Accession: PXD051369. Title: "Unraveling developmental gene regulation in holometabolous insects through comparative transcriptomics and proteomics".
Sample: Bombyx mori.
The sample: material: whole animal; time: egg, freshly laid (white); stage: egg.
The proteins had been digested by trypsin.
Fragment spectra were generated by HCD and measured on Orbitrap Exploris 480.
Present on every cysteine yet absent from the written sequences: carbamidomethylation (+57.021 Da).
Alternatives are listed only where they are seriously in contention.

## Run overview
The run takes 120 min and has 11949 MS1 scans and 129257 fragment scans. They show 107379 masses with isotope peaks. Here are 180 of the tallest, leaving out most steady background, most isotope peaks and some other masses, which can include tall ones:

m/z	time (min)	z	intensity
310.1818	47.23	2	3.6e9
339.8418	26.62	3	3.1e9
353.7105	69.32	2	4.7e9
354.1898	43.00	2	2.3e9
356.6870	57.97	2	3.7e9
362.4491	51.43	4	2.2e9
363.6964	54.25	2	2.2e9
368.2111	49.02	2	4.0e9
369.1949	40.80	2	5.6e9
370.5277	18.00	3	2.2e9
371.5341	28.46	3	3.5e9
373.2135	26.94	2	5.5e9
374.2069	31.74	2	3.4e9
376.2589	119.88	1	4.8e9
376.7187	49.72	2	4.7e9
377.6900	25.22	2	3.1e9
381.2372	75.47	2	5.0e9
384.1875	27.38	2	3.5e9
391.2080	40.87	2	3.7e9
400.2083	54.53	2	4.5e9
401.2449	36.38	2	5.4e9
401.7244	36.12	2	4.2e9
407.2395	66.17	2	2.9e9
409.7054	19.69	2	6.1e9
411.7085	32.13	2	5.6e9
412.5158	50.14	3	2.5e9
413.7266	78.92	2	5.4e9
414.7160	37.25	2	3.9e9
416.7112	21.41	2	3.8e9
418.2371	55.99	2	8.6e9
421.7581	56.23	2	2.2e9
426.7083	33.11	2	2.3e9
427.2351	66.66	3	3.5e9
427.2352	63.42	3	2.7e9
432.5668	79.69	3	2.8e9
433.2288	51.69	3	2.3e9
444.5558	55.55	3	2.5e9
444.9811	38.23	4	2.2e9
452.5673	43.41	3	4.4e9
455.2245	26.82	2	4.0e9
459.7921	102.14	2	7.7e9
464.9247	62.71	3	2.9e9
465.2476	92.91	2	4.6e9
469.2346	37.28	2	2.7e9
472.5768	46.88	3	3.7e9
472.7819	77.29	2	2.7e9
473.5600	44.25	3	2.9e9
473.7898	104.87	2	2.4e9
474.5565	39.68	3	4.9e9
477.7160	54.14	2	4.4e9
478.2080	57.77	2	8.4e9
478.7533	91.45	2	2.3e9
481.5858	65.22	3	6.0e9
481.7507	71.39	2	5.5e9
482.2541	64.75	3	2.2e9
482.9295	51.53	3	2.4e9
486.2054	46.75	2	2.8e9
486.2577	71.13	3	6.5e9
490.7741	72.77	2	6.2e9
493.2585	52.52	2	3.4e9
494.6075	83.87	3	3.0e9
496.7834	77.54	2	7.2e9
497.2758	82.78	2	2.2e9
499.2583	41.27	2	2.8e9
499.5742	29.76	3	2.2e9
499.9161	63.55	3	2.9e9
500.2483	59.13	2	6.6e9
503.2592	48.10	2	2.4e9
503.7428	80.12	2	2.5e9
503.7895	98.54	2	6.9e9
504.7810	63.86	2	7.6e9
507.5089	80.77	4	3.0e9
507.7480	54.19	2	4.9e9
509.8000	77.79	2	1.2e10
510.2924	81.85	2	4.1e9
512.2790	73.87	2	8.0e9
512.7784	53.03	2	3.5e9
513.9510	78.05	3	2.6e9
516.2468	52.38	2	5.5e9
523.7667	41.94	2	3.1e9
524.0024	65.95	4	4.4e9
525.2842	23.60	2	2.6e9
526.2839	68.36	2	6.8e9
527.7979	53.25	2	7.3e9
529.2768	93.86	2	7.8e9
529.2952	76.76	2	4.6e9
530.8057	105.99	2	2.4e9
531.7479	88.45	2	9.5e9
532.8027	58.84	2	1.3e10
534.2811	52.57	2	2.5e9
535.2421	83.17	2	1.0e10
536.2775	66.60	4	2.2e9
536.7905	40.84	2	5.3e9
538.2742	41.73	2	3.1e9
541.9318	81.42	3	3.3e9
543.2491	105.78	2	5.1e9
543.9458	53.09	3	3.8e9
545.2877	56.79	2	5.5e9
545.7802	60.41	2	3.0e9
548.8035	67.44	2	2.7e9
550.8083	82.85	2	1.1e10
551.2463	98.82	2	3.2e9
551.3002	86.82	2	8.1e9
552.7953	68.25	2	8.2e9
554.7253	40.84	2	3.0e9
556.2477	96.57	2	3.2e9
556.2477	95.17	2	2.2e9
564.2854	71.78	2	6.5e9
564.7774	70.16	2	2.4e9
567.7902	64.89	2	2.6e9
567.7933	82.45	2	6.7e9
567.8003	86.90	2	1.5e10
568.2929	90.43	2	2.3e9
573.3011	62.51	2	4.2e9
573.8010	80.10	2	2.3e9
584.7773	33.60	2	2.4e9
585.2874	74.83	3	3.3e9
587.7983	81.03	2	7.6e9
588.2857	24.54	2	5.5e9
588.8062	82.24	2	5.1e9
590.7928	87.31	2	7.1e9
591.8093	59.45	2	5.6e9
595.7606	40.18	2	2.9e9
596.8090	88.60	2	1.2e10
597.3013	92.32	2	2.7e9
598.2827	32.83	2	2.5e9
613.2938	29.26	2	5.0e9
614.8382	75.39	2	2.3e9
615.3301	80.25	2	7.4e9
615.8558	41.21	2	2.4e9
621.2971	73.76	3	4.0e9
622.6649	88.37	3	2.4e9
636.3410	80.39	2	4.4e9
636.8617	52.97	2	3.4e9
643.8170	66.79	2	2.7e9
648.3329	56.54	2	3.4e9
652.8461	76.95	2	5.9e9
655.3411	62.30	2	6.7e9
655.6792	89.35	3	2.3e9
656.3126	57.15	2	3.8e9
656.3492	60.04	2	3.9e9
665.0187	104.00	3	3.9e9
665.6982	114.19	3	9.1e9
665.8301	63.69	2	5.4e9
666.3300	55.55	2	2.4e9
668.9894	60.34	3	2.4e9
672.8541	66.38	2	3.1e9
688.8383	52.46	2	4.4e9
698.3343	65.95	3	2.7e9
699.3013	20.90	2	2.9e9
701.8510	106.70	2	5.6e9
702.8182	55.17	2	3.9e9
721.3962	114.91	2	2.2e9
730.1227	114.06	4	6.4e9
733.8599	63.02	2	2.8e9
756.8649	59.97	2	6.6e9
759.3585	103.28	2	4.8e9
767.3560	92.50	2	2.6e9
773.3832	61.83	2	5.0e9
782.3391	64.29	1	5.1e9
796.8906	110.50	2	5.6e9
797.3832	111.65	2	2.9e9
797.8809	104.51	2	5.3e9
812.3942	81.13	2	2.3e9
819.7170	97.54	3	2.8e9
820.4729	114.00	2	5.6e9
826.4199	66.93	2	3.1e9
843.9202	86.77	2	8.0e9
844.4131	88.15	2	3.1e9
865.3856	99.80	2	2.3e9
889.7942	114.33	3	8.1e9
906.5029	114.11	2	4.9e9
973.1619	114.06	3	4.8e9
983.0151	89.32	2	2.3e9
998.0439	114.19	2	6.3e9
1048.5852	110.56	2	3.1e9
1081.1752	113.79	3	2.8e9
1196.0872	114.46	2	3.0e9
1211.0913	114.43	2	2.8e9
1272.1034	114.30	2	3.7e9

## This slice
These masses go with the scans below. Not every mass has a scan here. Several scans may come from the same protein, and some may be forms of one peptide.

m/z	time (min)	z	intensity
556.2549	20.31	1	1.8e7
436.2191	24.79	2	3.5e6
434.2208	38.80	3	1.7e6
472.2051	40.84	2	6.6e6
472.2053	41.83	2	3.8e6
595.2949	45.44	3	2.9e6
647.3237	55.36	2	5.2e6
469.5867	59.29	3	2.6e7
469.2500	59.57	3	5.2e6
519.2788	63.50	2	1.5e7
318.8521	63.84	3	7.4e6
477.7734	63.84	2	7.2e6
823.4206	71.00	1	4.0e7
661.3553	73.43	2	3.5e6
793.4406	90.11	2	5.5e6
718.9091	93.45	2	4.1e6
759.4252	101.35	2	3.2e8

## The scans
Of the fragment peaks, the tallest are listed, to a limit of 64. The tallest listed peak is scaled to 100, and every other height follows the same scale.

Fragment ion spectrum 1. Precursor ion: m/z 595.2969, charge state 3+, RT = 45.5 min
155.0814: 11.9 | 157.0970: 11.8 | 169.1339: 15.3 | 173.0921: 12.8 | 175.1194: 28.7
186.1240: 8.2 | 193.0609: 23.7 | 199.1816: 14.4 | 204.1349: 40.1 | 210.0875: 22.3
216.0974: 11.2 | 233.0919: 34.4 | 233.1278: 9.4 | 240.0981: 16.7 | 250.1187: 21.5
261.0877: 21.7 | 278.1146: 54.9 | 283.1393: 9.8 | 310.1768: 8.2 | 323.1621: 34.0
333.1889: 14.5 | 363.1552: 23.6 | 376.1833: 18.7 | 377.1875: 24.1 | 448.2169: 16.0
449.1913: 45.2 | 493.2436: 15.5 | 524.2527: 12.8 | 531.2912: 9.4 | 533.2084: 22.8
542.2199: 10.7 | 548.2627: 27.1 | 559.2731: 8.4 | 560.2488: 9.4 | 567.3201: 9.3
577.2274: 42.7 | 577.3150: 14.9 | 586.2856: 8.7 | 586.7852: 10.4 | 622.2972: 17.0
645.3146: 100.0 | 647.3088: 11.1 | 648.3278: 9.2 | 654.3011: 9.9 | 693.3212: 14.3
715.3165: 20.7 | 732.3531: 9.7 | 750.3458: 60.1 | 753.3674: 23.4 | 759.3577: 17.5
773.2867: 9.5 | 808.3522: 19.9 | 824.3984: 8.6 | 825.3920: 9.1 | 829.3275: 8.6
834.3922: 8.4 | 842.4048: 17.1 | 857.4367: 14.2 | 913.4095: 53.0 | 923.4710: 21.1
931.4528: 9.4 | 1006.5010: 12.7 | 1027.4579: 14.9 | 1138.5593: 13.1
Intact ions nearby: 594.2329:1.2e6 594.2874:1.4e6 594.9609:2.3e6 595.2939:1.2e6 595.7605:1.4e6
Best hit: VGNNRPDLGTNPVCNR as its M+1 isotope
Certainty: confident
Other candidates: none
Assigned peaks: {"157.0970": "b2", "175.1194": "y1", "323.1621": "y5²⁺", "377.1875": "b7²⁺", "449.1913": "y3", "524.2527": "b5-NH3", "548.2627": "y4", "645.3146": "y5", "753.3674": "b7", "759.3577": "y6", "842.4048": "y15²⁺", "923.4710": "b9", "1006.5010": "b10-H2O", "1138.5593": "b11"}

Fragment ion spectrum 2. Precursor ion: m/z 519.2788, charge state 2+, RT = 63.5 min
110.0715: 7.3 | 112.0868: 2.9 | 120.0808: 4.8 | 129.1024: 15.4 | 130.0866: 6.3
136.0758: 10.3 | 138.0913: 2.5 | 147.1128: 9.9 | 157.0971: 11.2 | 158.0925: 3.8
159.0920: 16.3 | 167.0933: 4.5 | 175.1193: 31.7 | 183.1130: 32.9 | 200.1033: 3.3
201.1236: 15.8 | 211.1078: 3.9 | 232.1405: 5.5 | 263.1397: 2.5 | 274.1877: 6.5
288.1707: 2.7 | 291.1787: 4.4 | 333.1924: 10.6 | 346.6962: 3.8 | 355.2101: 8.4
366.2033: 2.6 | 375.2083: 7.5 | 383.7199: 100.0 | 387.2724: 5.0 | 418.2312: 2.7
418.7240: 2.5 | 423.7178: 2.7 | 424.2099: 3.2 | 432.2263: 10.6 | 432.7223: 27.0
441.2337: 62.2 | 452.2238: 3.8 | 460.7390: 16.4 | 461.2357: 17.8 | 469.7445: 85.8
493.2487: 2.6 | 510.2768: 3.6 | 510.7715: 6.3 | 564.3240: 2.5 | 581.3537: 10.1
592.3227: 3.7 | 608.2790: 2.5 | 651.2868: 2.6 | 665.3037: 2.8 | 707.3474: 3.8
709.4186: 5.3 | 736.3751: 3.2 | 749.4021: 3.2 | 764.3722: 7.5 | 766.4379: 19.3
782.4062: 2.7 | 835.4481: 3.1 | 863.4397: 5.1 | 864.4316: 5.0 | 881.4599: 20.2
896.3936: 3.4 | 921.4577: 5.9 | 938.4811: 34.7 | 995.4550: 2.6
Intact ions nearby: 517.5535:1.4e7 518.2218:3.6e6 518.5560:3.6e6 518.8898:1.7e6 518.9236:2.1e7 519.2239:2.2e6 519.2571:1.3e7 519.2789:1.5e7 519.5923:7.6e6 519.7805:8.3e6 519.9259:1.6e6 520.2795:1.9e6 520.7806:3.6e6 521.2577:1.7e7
Best hit: no peptide assigned

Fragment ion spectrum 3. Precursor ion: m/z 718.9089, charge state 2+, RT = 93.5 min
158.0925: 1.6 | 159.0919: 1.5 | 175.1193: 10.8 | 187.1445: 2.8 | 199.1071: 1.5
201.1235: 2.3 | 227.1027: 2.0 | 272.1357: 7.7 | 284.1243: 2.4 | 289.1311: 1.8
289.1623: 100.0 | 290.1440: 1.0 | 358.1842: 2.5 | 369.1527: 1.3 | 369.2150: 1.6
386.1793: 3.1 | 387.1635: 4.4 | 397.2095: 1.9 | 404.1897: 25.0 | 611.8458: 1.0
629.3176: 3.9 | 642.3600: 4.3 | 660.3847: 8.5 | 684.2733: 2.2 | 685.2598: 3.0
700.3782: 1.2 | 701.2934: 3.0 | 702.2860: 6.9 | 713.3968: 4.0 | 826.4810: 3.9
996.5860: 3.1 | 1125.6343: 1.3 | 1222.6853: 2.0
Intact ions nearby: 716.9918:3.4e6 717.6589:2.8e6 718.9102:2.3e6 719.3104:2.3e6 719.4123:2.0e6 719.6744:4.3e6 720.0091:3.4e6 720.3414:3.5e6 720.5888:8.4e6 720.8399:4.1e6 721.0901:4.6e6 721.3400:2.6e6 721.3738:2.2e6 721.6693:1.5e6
Best hit: TLPEGLLAPEQIR
Certainty: confident
Other candidates: none
Assigned peaks: {"158.0925": "y1-NH3", "175.1193": "y1", "187.1445": "a2", "611.8458": "y11²⁺", "642.3600": "y5", "713.3968": "y6", "826.4810": "y7", "996.5860": "y9", "1125.6343": "y10", "1222.6853": "y11"}

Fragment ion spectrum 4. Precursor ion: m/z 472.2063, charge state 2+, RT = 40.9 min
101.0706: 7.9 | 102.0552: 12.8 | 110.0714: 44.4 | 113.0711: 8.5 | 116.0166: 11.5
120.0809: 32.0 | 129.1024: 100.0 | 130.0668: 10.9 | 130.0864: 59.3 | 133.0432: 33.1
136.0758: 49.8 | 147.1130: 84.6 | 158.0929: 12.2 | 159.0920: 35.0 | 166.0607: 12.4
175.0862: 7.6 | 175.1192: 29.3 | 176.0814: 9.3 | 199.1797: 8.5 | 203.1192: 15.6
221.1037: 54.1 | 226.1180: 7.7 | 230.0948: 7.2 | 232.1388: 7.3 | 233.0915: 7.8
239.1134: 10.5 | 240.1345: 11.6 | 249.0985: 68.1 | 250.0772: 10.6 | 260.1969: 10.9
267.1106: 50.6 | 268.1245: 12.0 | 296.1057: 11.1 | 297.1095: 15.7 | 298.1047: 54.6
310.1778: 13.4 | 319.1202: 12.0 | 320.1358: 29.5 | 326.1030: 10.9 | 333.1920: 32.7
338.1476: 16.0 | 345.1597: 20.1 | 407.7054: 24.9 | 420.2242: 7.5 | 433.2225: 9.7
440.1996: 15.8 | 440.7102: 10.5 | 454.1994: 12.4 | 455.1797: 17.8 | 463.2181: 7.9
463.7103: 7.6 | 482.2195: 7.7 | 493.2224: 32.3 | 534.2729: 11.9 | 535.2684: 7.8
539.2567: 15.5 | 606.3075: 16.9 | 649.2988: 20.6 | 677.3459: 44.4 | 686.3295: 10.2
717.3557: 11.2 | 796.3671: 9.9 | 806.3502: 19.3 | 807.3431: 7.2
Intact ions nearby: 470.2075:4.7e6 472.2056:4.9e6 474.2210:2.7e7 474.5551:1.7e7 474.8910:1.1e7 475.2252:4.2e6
Best hit: M(ox)FDNCLK
Certainty: confident
Other candidates: none
Assigned peaks: {"120.0809": "imm F", "129.1024": "y1-H2O", "130.0864": "y1-NH3", "133.0432": "imm C(cam)", "147.1130": "y1", "260.1969": "y2", "420.2242": "y3", "534.2729": "y4", "649.2988": "y5", "796.3671": "y6"}

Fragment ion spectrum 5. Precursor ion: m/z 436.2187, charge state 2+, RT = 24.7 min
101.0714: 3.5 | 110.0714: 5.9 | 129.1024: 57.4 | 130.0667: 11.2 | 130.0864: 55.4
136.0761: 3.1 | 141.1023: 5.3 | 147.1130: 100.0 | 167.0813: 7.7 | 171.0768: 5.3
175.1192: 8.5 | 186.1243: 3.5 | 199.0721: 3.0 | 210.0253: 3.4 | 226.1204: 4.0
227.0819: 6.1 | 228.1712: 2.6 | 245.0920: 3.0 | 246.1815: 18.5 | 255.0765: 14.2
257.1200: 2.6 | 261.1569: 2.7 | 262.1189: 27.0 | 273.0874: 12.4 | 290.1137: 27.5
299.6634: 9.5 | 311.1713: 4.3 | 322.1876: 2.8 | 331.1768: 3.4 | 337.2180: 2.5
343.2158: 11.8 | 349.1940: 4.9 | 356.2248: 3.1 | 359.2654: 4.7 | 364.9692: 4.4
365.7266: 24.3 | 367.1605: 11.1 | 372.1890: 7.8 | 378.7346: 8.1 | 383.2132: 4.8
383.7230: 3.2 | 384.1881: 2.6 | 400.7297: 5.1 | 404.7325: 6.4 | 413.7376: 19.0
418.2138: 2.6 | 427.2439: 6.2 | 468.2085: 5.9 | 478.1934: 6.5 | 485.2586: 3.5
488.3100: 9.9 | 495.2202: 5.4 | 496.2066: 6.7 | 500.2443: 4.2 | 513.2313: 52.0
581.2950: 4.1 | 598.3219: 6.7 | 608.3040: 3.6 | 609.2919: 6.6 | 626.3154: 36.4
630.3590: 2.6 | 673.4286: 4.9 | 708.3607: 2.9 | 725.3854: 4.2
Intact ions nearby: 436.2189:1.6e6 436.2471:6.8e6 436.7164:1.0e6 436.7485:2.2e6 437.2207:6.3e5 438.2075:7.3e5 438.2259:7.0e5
Best hit: no reliable match

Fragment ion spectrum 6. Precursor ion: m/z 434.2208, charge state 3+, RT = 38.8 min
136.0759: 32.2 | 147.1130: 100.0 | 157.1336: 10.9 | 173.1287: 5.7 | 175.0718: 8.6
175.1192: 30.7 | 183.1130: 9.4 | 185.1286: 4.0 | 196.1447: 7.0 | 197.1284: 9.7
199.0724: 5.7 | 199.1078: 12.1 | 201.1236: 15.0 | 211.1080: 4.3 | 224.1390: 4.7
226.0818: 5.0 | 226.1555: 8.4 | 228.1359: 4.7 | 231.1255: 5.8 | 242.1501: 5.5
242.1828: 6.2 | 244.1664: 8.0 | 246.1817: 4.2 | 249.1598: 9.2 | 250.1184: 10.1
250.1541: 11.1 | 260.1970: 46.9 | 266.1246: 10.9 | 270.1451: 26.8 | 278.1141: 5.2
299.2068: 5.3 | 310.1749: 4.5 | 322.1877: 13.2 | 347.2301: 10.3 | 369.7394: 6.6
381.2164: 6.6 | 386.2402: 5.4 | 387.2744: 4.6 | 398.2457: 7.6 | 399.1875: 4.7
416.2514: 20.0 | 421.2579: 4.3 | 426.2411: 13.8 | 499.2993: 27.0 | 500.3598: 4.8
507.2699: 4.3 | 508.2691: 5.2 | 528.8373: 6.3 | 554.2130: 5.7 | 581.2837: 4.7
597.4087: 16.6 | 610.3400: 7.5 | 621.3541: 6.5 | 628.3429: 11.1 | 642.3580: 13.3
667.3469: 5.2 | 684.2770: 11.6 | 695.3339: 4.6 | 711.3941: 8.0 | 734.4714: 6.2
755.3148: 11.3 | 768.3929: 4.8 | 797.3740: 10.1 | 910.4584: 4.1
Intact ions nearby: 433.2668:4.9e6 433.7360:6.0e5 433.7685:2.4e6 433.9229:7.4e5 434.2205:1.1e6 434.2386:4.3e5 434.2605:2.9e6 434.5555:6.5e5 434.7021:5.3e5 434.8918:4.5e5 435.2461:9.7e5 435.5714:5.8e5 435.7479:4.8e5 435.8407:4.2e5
Best hit: LNYICQHQPK
Certainty: leaning
Other candidates: none
Assigned peaks: {"136.0759": "imm Y", "147.1130": "y1", "211.1080": "b2-NH3", "226.1555": "y2-H2O", "228.1359": "b2", "244.1664": "y2", "399.1875": "y6²⁺", "554.2130": "internal CQHQ", "797.3740": "y6", "910.4584": "y7"}
Likely co-fragmented peptide: ENPPKHPLVIR [z=3] - y1 175.1192, y3 387.2744, y4 500.3598, y5 597.4087, y6 734.4714

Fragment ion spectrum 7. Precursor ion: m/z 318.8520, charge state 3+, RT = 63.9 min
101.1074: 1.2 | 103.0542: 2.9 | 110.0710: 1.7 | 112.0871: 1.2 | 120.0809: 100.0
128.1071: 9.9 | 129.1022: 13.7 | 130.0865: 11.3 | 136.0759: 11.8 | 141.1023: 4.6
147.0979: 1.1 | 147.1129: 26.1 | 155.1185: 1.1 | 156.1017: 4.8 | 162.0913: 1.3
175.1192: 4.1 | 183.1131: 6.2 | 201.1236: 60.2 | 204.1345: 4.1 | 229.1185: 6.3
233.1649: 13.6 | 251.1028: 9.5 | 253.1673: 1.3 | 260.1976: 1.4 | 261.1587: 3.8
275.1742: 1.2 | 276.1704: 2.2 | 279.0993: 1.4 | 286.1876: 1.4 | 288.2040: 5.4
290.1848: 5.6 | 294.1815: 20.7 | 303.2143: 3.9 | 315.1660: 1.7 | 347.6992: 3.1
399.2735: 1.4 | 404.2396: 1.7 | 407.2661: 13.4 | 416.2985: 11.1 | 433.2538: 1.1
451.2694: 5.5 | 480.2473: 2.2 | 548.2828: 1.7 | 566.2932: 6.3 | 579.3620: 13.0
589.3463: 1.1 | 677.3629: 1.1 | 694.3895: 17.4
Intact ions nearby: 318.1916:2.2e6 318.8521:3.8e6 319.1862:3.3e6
Best hit: FLDYLKR
Certainty: confident
Other candidates: none
Assigned peaks: {"101.1074": "imm K", "112.0871": "imm R-NH3", "120.0809": "imm F", "136.0759": "imm Y", "175.1192": "y1", "201.1236": "internal LD-CO", "229.1185": "internal LD", "233.1649": "a2", "251.1028": "internal DY-CO", "261.1587": "b2", "279.0993": "internal DY", "286.1876": "y2-NH3", "290.1848": "y4²⁺", "303.2143": "y2", "347.6992": "y5²⁺", "399.2735": "y3-NH3", "404.2396": "y6²⁺", "416.2985": "y3", "579.3620": "y4", "677.3629": "y5-NH3", "694.3895": "y5"}

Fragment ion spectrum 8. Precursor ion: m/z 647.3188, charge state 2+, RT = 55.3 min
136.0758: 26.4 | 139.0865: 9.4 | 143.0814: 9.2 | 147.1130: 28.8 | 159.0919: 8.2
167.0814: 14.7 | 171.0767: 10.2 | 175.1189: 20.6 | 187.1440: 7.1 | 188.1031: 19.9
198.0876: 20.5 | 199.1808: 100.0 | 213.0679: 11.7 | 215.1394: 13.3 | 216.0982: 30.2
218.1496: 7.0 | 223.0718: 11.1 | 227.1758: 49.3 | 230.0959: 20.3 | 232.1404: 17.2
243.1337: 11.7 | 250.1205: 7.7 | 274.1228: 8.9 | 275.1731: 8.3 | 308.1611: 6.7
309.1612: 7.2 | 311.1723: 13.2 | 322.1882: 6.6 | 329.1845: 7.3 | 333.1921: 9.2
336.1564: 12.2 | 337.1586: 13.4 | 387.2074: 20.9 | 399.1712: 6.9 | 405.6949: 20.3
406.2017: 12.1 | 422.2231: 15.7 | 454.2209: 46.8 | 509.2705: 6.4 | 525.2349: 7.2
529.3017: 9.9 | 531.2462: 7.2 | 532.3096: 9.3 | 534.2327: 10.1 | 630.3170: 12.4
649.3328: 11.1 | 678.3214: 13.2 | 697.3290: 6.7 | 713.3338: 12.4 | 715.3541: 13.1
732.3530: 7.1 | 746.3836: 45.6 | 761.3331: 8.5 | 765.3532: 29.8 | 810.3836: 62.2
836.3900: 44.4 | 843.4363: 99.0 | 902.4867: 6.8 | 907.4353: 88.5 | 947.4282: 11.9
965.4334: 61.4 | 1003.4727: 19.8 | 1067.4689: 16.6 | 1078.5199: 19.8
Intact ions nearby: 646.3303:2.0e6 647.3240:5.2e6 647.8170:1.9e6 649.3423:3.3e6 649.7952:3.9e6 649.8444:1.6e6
Best hit: IICPPGM(ox)AYGAK
Certainty: confident
Other candidates: none
Assigned peaks: {"136.0758": "imm Y", "147.1130": "y1", "199.1808": "a2", "218.1496": "y2", "227.1758": "b2", "275.1731": "y3", "387.2074": "b3", "399.1712": "internal PPGM(ox)", "405.6949": "y8²⁺", "422.2231": "y9-CH4SO²⁺", "454.2209": "y9²⁺", "509.2705": "y5", "534.2327": "y10²⁺", "649.3328": "y7-CH4SO", "713.3338": "y7", "746.3836": "y8-CH4SO", "810.3836": "y8", "843.4363": "y9-CH4SO", "907.4353": "y9", "1003.4727": "y10-CH4SO", "1067.4689": "y10"}

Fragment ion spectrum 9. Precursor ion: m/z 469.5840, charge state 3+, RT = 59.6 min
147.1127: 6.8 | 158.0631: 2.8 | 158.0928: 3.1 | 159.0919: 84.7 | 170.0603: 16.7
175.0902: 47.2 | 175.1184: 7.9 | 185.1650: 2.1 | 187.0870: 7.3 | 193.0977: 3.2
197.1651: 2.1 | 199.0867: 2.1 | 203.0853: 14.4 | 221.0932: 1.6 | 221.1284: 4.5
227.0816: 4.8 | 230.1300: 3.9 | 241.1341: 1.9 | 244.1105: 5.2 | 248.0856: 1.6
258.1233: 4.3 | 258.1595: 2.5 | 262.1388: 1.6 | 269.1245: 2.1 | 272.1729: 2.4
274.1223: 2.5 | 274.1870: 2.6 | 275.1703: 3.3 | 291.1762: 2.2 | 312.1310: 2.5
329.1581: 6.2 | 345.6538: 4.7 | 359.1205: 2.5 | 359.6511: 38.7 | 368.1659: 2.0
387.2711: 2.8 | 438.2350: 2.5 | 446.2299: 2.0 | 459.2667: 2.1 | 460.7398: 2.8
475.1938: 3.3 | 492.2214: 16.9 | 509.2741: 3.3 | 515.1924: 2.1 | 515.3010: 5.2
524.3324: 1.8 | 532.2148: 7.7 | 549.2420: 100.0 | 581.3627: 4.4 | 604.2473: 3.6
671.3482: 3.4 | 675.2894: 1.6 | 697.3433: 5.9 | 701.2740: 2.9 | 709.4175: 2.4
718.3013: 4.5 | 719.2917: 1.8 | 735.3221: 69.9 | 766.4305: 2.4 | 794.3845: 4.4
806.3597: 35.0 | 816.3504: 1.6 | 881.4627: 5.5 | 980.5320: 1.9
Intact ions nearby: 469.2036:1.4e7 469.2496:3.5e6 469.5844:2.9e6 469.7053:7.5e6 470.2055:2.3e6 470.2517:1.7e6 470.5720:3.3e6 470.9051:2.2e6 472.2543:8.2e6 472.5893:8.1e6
Best hit: KIICPPGMAYGAK as its M+1 isotope
Certainty: leaning
Other candidates: none
Assigned peaks: {"147.1127": "y1", "275.1703": "y3", "438.2350": "y4", "446.2299": "y9²⁺", "509.2741": "y5", "515.3010": "b4", "697.3433": "y7", "709.4175": "b6", "766.4305": "b7", "794.3845": "y8"}

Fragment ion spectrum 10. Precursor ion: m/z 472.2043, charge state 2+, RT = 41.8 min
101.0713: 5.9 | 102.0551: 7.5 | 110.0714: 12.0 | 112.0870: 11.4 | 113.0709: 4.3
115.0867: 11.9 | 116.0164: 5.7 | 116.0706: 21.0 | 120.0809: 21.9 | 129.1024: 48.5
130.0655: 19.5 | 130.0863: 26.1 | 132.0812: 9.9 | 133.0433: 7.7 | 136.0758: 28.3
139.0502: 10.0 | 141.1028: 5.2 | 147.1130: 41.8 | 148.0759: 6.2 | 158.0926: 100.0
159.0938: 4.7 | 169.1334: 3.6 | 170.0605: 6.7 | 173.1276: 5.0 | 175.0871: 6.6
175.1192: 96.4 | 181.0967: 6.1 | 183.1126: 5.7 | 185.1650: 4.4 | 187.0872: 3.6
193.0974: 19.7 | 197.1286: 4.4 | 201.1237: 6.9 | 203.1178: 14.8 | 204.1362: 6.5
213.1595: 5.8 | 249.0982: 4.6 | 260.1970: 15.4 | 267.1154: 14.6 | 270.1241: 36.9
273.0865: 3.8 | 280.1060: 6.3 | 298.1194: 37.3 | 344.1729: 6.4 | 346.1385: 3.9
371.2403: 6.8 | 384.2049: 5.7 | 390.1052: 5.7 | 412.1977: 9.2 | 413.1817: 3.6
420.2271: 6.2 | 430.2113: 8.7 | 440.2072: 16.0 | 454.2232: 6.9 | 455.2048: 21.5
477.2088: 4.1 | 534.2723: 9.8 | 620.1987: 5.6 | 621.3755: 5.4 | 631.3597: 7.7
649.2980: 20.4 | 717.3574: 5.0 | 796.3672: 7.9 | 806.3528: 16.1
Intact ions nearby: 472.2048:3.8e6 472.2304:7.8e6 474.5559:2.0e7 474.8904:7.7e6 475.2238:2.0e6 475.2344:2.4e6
Same precursor as scan 4. Recurring here: that scan's y1, y2, y3, y4, y5 and y6.
Best hit: M(ox)FDNCLK
Certainty: confident
Other candidates: none
Assigned peaks: {"120.0809": "imm F", "129.1024": "y1-H2O", "130.0863": "y1-NH3", "133.0433": "imm C(cam)", "147.1130": "y1", "260.1970": "y2", "267.1154": "a2", "346.1385": "b3-CH4SO", "420.2271": "y3", "440.2072": "precursor-CH4SO²⁺", "534.2723": "y4", "649.2980": "y5", "796.3672": "y6"}

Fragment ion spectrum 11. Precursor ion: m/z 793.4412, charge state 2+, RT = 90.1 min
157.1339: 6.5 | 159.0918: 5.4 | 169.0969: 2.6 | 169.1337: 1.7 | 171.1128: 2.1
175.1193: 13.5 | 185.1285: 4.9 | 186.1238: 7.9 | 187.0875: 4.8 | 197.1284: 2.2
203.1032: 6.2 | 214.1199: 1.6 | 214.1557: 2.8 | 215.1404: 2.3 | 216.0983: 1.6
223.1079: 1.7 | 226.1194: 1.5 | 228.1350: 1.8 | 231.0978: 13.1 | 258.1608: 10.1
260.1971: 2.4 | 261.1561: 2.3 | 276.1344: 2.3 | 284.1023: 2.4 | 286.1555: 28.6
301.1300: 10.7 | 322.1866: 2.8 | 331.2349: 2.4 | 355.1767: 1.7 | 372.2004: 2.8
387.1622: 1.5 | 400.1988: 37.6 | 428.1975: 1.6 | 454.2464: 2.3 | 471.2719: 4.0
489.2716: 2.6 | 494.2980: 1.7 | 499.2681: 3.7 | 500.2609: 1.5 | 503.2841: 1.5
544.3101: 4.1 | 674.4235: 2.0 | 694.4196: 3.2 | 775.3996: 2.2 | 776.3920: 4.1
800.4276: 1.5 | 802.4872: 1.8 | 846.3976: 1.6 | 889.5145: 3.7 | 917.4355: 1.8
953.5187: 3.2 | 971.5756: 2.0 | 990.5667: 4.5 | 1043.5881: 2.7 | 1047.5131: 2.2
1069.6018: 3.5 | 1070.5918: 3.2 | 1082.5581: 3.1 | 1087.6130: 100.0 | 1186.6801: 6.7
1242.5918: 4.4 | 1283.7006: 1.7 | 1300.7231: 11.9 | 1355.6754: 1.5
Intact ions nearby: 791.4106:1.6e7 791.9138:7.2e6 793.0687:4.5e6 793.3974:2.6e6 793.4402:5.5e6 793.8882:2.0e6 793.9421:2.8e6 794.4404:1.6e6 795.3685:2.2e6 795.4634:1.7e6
Best hit: VWNVPTSQTTAILR
Certainty: confident
Other candidates: none
Assigned peaks: {"157.1339": "internal AI-CO", "159.0918": "imm W", "169.1337": "internal VP-CO", "175.1193": "y1", "185.1285": "internal AI", "186.1238": "internal NV-CO", "197.1284": "internal VP", "203.1032": "internal TT", "214.1199": "internal NV", "216.0983": "internal SQ", "258.1608": "a2", "286.1555": "b2", "301.1300": "internal WN", "372.2004": "a3", "400.1988": "b3", "471.2719": "a4", "499.2681": "b4", "544.3101": "y10²⁺", "674.4235": "y6", "802.4872": "y7", "889.5145": "y8", "990.5667": "y9", "1069.6018": "y10-H2O", "1070.5918": "y10-NH3", "1087.6130": "y10", "1186.6801": "y11", "1283.7006": "y12-NH3", "1300.7231": "y12"}

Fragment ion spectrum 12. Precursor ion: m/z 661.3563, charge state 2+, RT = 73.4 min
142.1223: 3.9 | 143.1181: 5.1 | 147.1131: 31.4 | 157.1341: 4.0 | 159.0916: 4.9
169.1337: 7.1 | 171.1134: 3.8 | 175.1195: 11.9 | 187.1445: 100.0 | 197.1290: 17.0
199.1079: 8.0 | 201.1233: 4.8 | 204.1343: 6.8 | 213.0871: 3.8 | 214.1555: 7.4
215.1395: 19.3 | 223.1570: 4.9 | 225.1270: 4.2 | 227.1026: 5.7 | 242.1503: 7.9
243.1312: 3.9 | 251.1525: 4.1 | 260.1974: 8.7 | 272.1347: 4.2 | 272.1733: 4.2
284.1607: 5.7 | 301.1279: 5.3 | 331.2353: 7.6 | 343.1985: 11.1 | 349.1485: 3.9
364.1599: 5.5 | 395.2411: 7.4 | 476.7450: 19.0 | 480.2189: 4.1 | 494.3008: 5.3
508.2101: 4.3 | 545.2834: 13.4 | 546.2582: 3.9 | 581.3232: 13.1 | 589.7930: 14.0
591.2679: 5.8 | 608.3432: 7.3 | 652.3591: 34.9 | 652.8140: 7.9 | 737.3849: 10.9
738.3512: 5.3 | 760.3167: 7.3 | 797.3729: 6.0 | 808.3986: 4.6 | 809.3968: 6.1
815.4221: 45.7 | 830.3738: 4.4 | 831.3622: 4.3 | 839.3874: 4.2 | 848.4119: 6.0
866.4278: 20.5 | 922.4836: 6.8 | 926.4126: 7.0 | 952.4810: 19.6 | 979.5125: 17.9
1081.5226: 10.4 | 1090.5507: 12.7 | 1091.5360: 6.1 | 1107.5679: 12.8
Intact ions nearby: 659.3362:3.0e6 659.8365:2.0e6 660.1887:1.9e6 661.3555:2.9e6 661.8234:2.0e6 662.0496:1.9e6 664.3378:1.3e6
Best hit: TIQLEENYAIK
Certainty: confident
Other candidates: none
Assigned peaks: {"147.1131": "y1", "187.1445": "a2", "197.1290": "b2-H2O", "214.1555": "internal IQ-CO", "215.1395": "b2", "242.1503": "internal IQ", "260.1974": "y2", "331.2353": "y3", "343.1985": "b3", "494.3008": "y4", "545.2834": "y9-H2O²⁺", "608.3432": "y5", "737.3849": "y6", "848.4119": "y7-H2O", "866.4278": "y7", "979.5125": "y8", "1090.5507": "y9-NH3", "1107.5679": "y9"}

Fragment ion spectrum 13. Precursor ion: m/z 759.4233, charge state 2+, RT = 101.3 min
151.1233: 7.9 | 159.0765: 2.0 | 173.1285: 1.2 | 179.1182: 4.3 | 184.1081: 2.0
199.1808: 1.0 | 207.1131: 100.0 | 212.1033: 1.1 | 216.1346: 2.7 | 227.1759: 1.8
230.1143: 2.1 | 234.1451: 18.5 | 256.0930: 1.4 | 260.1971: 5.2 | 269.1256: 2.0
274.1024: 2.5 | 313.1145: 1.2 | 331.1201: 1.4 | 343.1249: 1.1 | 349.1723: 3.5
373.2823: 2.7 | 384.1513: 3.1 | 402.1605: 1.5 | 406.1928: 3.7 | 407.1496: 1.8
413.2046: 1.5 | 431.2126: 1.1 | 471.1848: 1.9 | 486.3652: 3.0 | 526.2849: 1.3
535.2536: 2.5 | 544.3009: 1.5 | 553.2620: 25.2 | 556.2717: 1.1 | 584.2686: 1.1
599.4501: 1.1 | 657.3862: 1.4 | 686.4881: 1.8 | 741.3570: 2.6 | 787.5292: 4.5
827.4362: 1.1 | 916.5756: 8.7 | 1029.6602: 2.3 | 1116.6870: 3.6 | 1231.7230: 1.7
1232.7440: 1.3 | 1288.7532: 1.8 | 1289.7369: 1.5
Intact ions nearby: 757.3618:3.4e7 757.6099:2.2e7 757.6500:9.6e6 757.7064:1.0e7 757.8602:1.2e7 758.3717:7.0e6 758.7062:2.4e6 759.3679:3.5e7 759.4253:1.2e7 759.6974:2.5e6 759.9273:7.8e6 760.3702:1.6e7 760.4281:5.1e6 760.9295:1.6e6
Best hit: AGTGDSIETSILILK
Certainty: leaning
Other candidates: none
Assigned peaks: {"212.1033": "b3-H2O", "230.1143": "b3", "260.1971": "y2", "269.1256": "b4-H2O", "373.2823": "y3", "384.1513": "b5-H2O", "402.1605": "b5", "471.1848": "b6-H2O", "486.3652": "y4", "584.2686": "b7-H2O", "599.4501": "y5", "686.4881": "y6", "787.5292": "y7", "916.5756": "y8", "1029.6602": "y9", "1116.6870": "y10", "1231.7230": "y11", "1288.7532": "y12"}

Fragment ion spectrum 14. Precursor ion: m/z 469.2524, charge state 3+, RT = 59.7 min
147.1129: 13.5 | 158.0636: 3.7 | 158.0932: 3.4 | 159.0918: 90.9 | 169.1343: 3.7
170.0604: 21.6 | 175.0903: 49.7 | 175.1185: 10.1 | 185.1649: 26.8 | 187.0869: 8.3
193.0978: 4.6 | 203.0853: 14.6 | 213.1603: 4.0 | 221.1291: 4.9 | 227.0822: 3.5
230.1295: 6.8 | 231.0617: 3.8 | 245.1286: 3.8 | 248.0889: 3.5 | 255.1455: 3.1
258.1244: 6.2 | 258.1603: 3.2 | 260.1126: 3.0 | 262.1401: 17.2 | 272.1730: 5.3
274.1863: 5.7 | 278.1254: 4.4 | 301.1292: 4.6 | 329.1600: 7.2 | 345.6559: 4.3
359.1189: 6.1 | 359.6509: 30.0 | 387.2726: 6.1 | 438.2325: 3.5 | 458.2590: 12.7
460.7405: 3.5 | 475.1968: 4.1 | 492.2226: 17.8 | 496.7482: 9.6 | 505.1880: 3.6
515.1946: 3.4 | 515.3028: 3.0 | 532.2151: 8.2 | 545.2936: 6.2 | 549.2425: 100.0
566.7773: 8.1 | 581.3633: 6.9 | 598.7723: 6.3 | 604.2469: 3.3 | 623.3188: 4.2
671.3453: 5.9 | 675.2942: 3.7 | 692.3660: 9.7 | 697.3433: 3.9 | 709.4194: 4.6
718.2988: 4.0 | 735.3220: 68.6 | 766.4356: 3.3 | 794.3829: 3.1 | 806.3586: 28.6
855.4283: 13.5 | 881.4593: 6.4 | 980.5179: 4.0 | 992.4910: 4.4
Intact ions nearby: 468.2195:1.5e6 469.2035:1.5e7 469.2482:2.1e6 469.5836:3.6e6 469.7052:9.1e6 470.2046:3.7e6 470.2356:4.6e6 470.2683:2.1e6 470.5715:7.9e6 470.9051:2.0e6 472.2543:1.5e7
Best hit: KIICPPGMAYGAK
Certainty: tentative
Other candidates: none
Assigned peaks: {"147.1129": "y1", "169.1343": "b3-H2O²⁺", "438.2325": "y4", "515.3028": "b4", "697.3433": "y7", "709.4194": "b6", "766.4356": "b7", "794.3829": "y8"}

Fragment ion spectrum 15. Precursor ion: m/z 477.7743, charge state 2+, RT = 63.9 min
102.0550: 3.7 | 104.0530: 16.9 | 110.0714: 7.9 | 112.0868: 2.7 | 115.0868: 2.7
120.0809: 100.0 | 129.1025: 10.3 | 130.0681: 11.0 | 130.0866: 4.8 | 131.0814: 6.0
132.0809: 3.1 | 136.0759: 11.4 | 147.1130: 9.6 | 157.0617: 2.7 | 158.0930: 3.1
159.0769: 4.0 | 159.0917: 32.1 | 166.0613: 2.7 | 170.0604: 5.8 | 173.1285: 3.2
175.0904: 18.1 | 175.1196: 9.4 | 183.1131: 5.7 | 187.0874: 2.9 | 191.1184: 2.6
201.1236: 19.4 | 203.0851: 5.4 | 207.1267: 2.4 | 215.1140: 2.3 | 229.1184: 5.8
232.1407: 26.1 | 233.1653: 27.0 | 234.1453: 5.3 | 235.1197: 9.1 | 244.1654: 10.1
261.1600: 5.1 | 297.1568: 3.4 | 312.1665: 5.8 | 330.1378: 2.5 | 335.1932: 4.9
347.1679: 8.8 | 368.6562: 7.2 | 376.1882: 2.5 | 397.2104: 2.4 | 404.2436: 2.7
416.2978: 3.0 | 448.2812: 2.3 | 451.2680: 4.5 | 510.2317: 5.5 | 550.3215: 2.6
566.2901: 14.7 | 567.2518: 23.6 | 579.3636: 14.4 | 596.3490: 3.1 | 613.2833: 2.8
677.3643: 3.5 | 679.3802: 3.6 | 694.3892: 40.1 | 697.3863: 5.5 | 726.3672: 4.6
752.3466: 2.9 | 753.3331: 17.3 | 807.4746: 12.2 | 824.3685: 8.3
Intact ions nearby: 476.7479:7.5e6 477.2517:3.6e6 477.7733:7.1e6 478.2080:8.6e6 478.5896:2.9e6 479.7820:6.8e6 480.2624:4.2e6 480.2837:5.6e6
Same neutral mass as scan 7, in a different charge state and at about the same time. Shared peaks include scan 7's b2, y1, y3, y4, y5 and y6²⁺.
Best hit: FLDYLKR
Certainty: leaning
Other candidates: FLDLRYK, doubtful
Assigned peaks (first sequence): {"112.0868": "imm R-NH3", "120.0809": "imm F", "136.0759": "imm Y", "158.0930": "y1-NH3", "175.1196": "y1", "233.1653": "a2", "261.1600": "b2", "376.1882": "b3", "404.2436": "y6²⁺", "416.2978": "y3", "579.3636": "y4", "677.3643": "y5-NH3", "694.3892": "y5", "807.4746": "y6"}

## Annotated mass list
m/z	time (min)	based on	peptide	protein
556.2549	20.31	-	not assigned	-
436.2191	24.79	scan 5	not assigned	-
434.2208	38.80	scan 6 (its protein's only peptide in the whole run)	LNYICQHQPK (uncertain)	Uncharacterized protein (A0A8R1WLV1), if the peptide is right (rests on one peptide)
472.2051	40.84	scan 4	M(ox)FDNCLK	FKBP45
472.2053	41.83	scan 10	M(ox)FDNCLK	FKBP45
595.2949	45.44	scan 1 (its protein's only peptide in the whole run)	VGNNRPDLGTNPVCNR as its M+1 isotope	Uncharacterized protein (A0A8R1WLV1) (rests on one peptide)
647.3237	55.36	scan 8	IICPPGM(ox)AYGAK	FKBP45
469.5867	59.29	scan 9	KIICPPGMAYGAK as its M+1 isotope (uncertain)	FKBP45, if the peptide is right
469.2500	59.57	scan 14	KIICPPGMAYGAK (uncertain)	FKBP45, if the peptide is right
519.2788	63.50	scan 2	not assigned	-
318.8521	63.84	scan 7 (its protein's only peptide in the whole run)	FLDYLKR	Ras GTPase-activating protein (A0A8R2QZE7) (rests on one peptide)
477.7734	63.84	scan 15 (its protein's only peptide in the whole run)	FLDYLKR (uncertain)	Ras GTPase-activating protein (A0A8R2QZE7), if the peptide is right (rests on one peptide)
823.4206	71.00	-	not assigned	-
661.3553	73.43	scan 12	TIQLEENYAIK	Pre-mRNA-processing factor 19 (A0A8R1WH92)
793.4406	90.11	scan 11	VWNVPTSQTTAILR	Pre-mRNA-processing factor 19 (A0A8R1WH92)
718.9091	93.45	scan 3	TLPEGLLAPEQIR	Pre-mRNA-processing factor 19 (A0A8R1WH92)
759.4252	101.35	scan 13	AGTGDSIETSILILK (uncertain)	-

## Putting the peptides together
- Scans 3, 11 and 12: 3 peptides of Pre-mRNA-processing factor 19 (A0A8R1WH92). These scans cover residues 226-238, 323-336 and 461-471 of its 537 residues.
- Scans 4, 8 and 10: 2 peptides of FK506-binding protein (FKBP45, Q4JI71). These scans cover residues 331-337 and 369-380 of its 402 residues. Scans 9 and 14 may belong here too.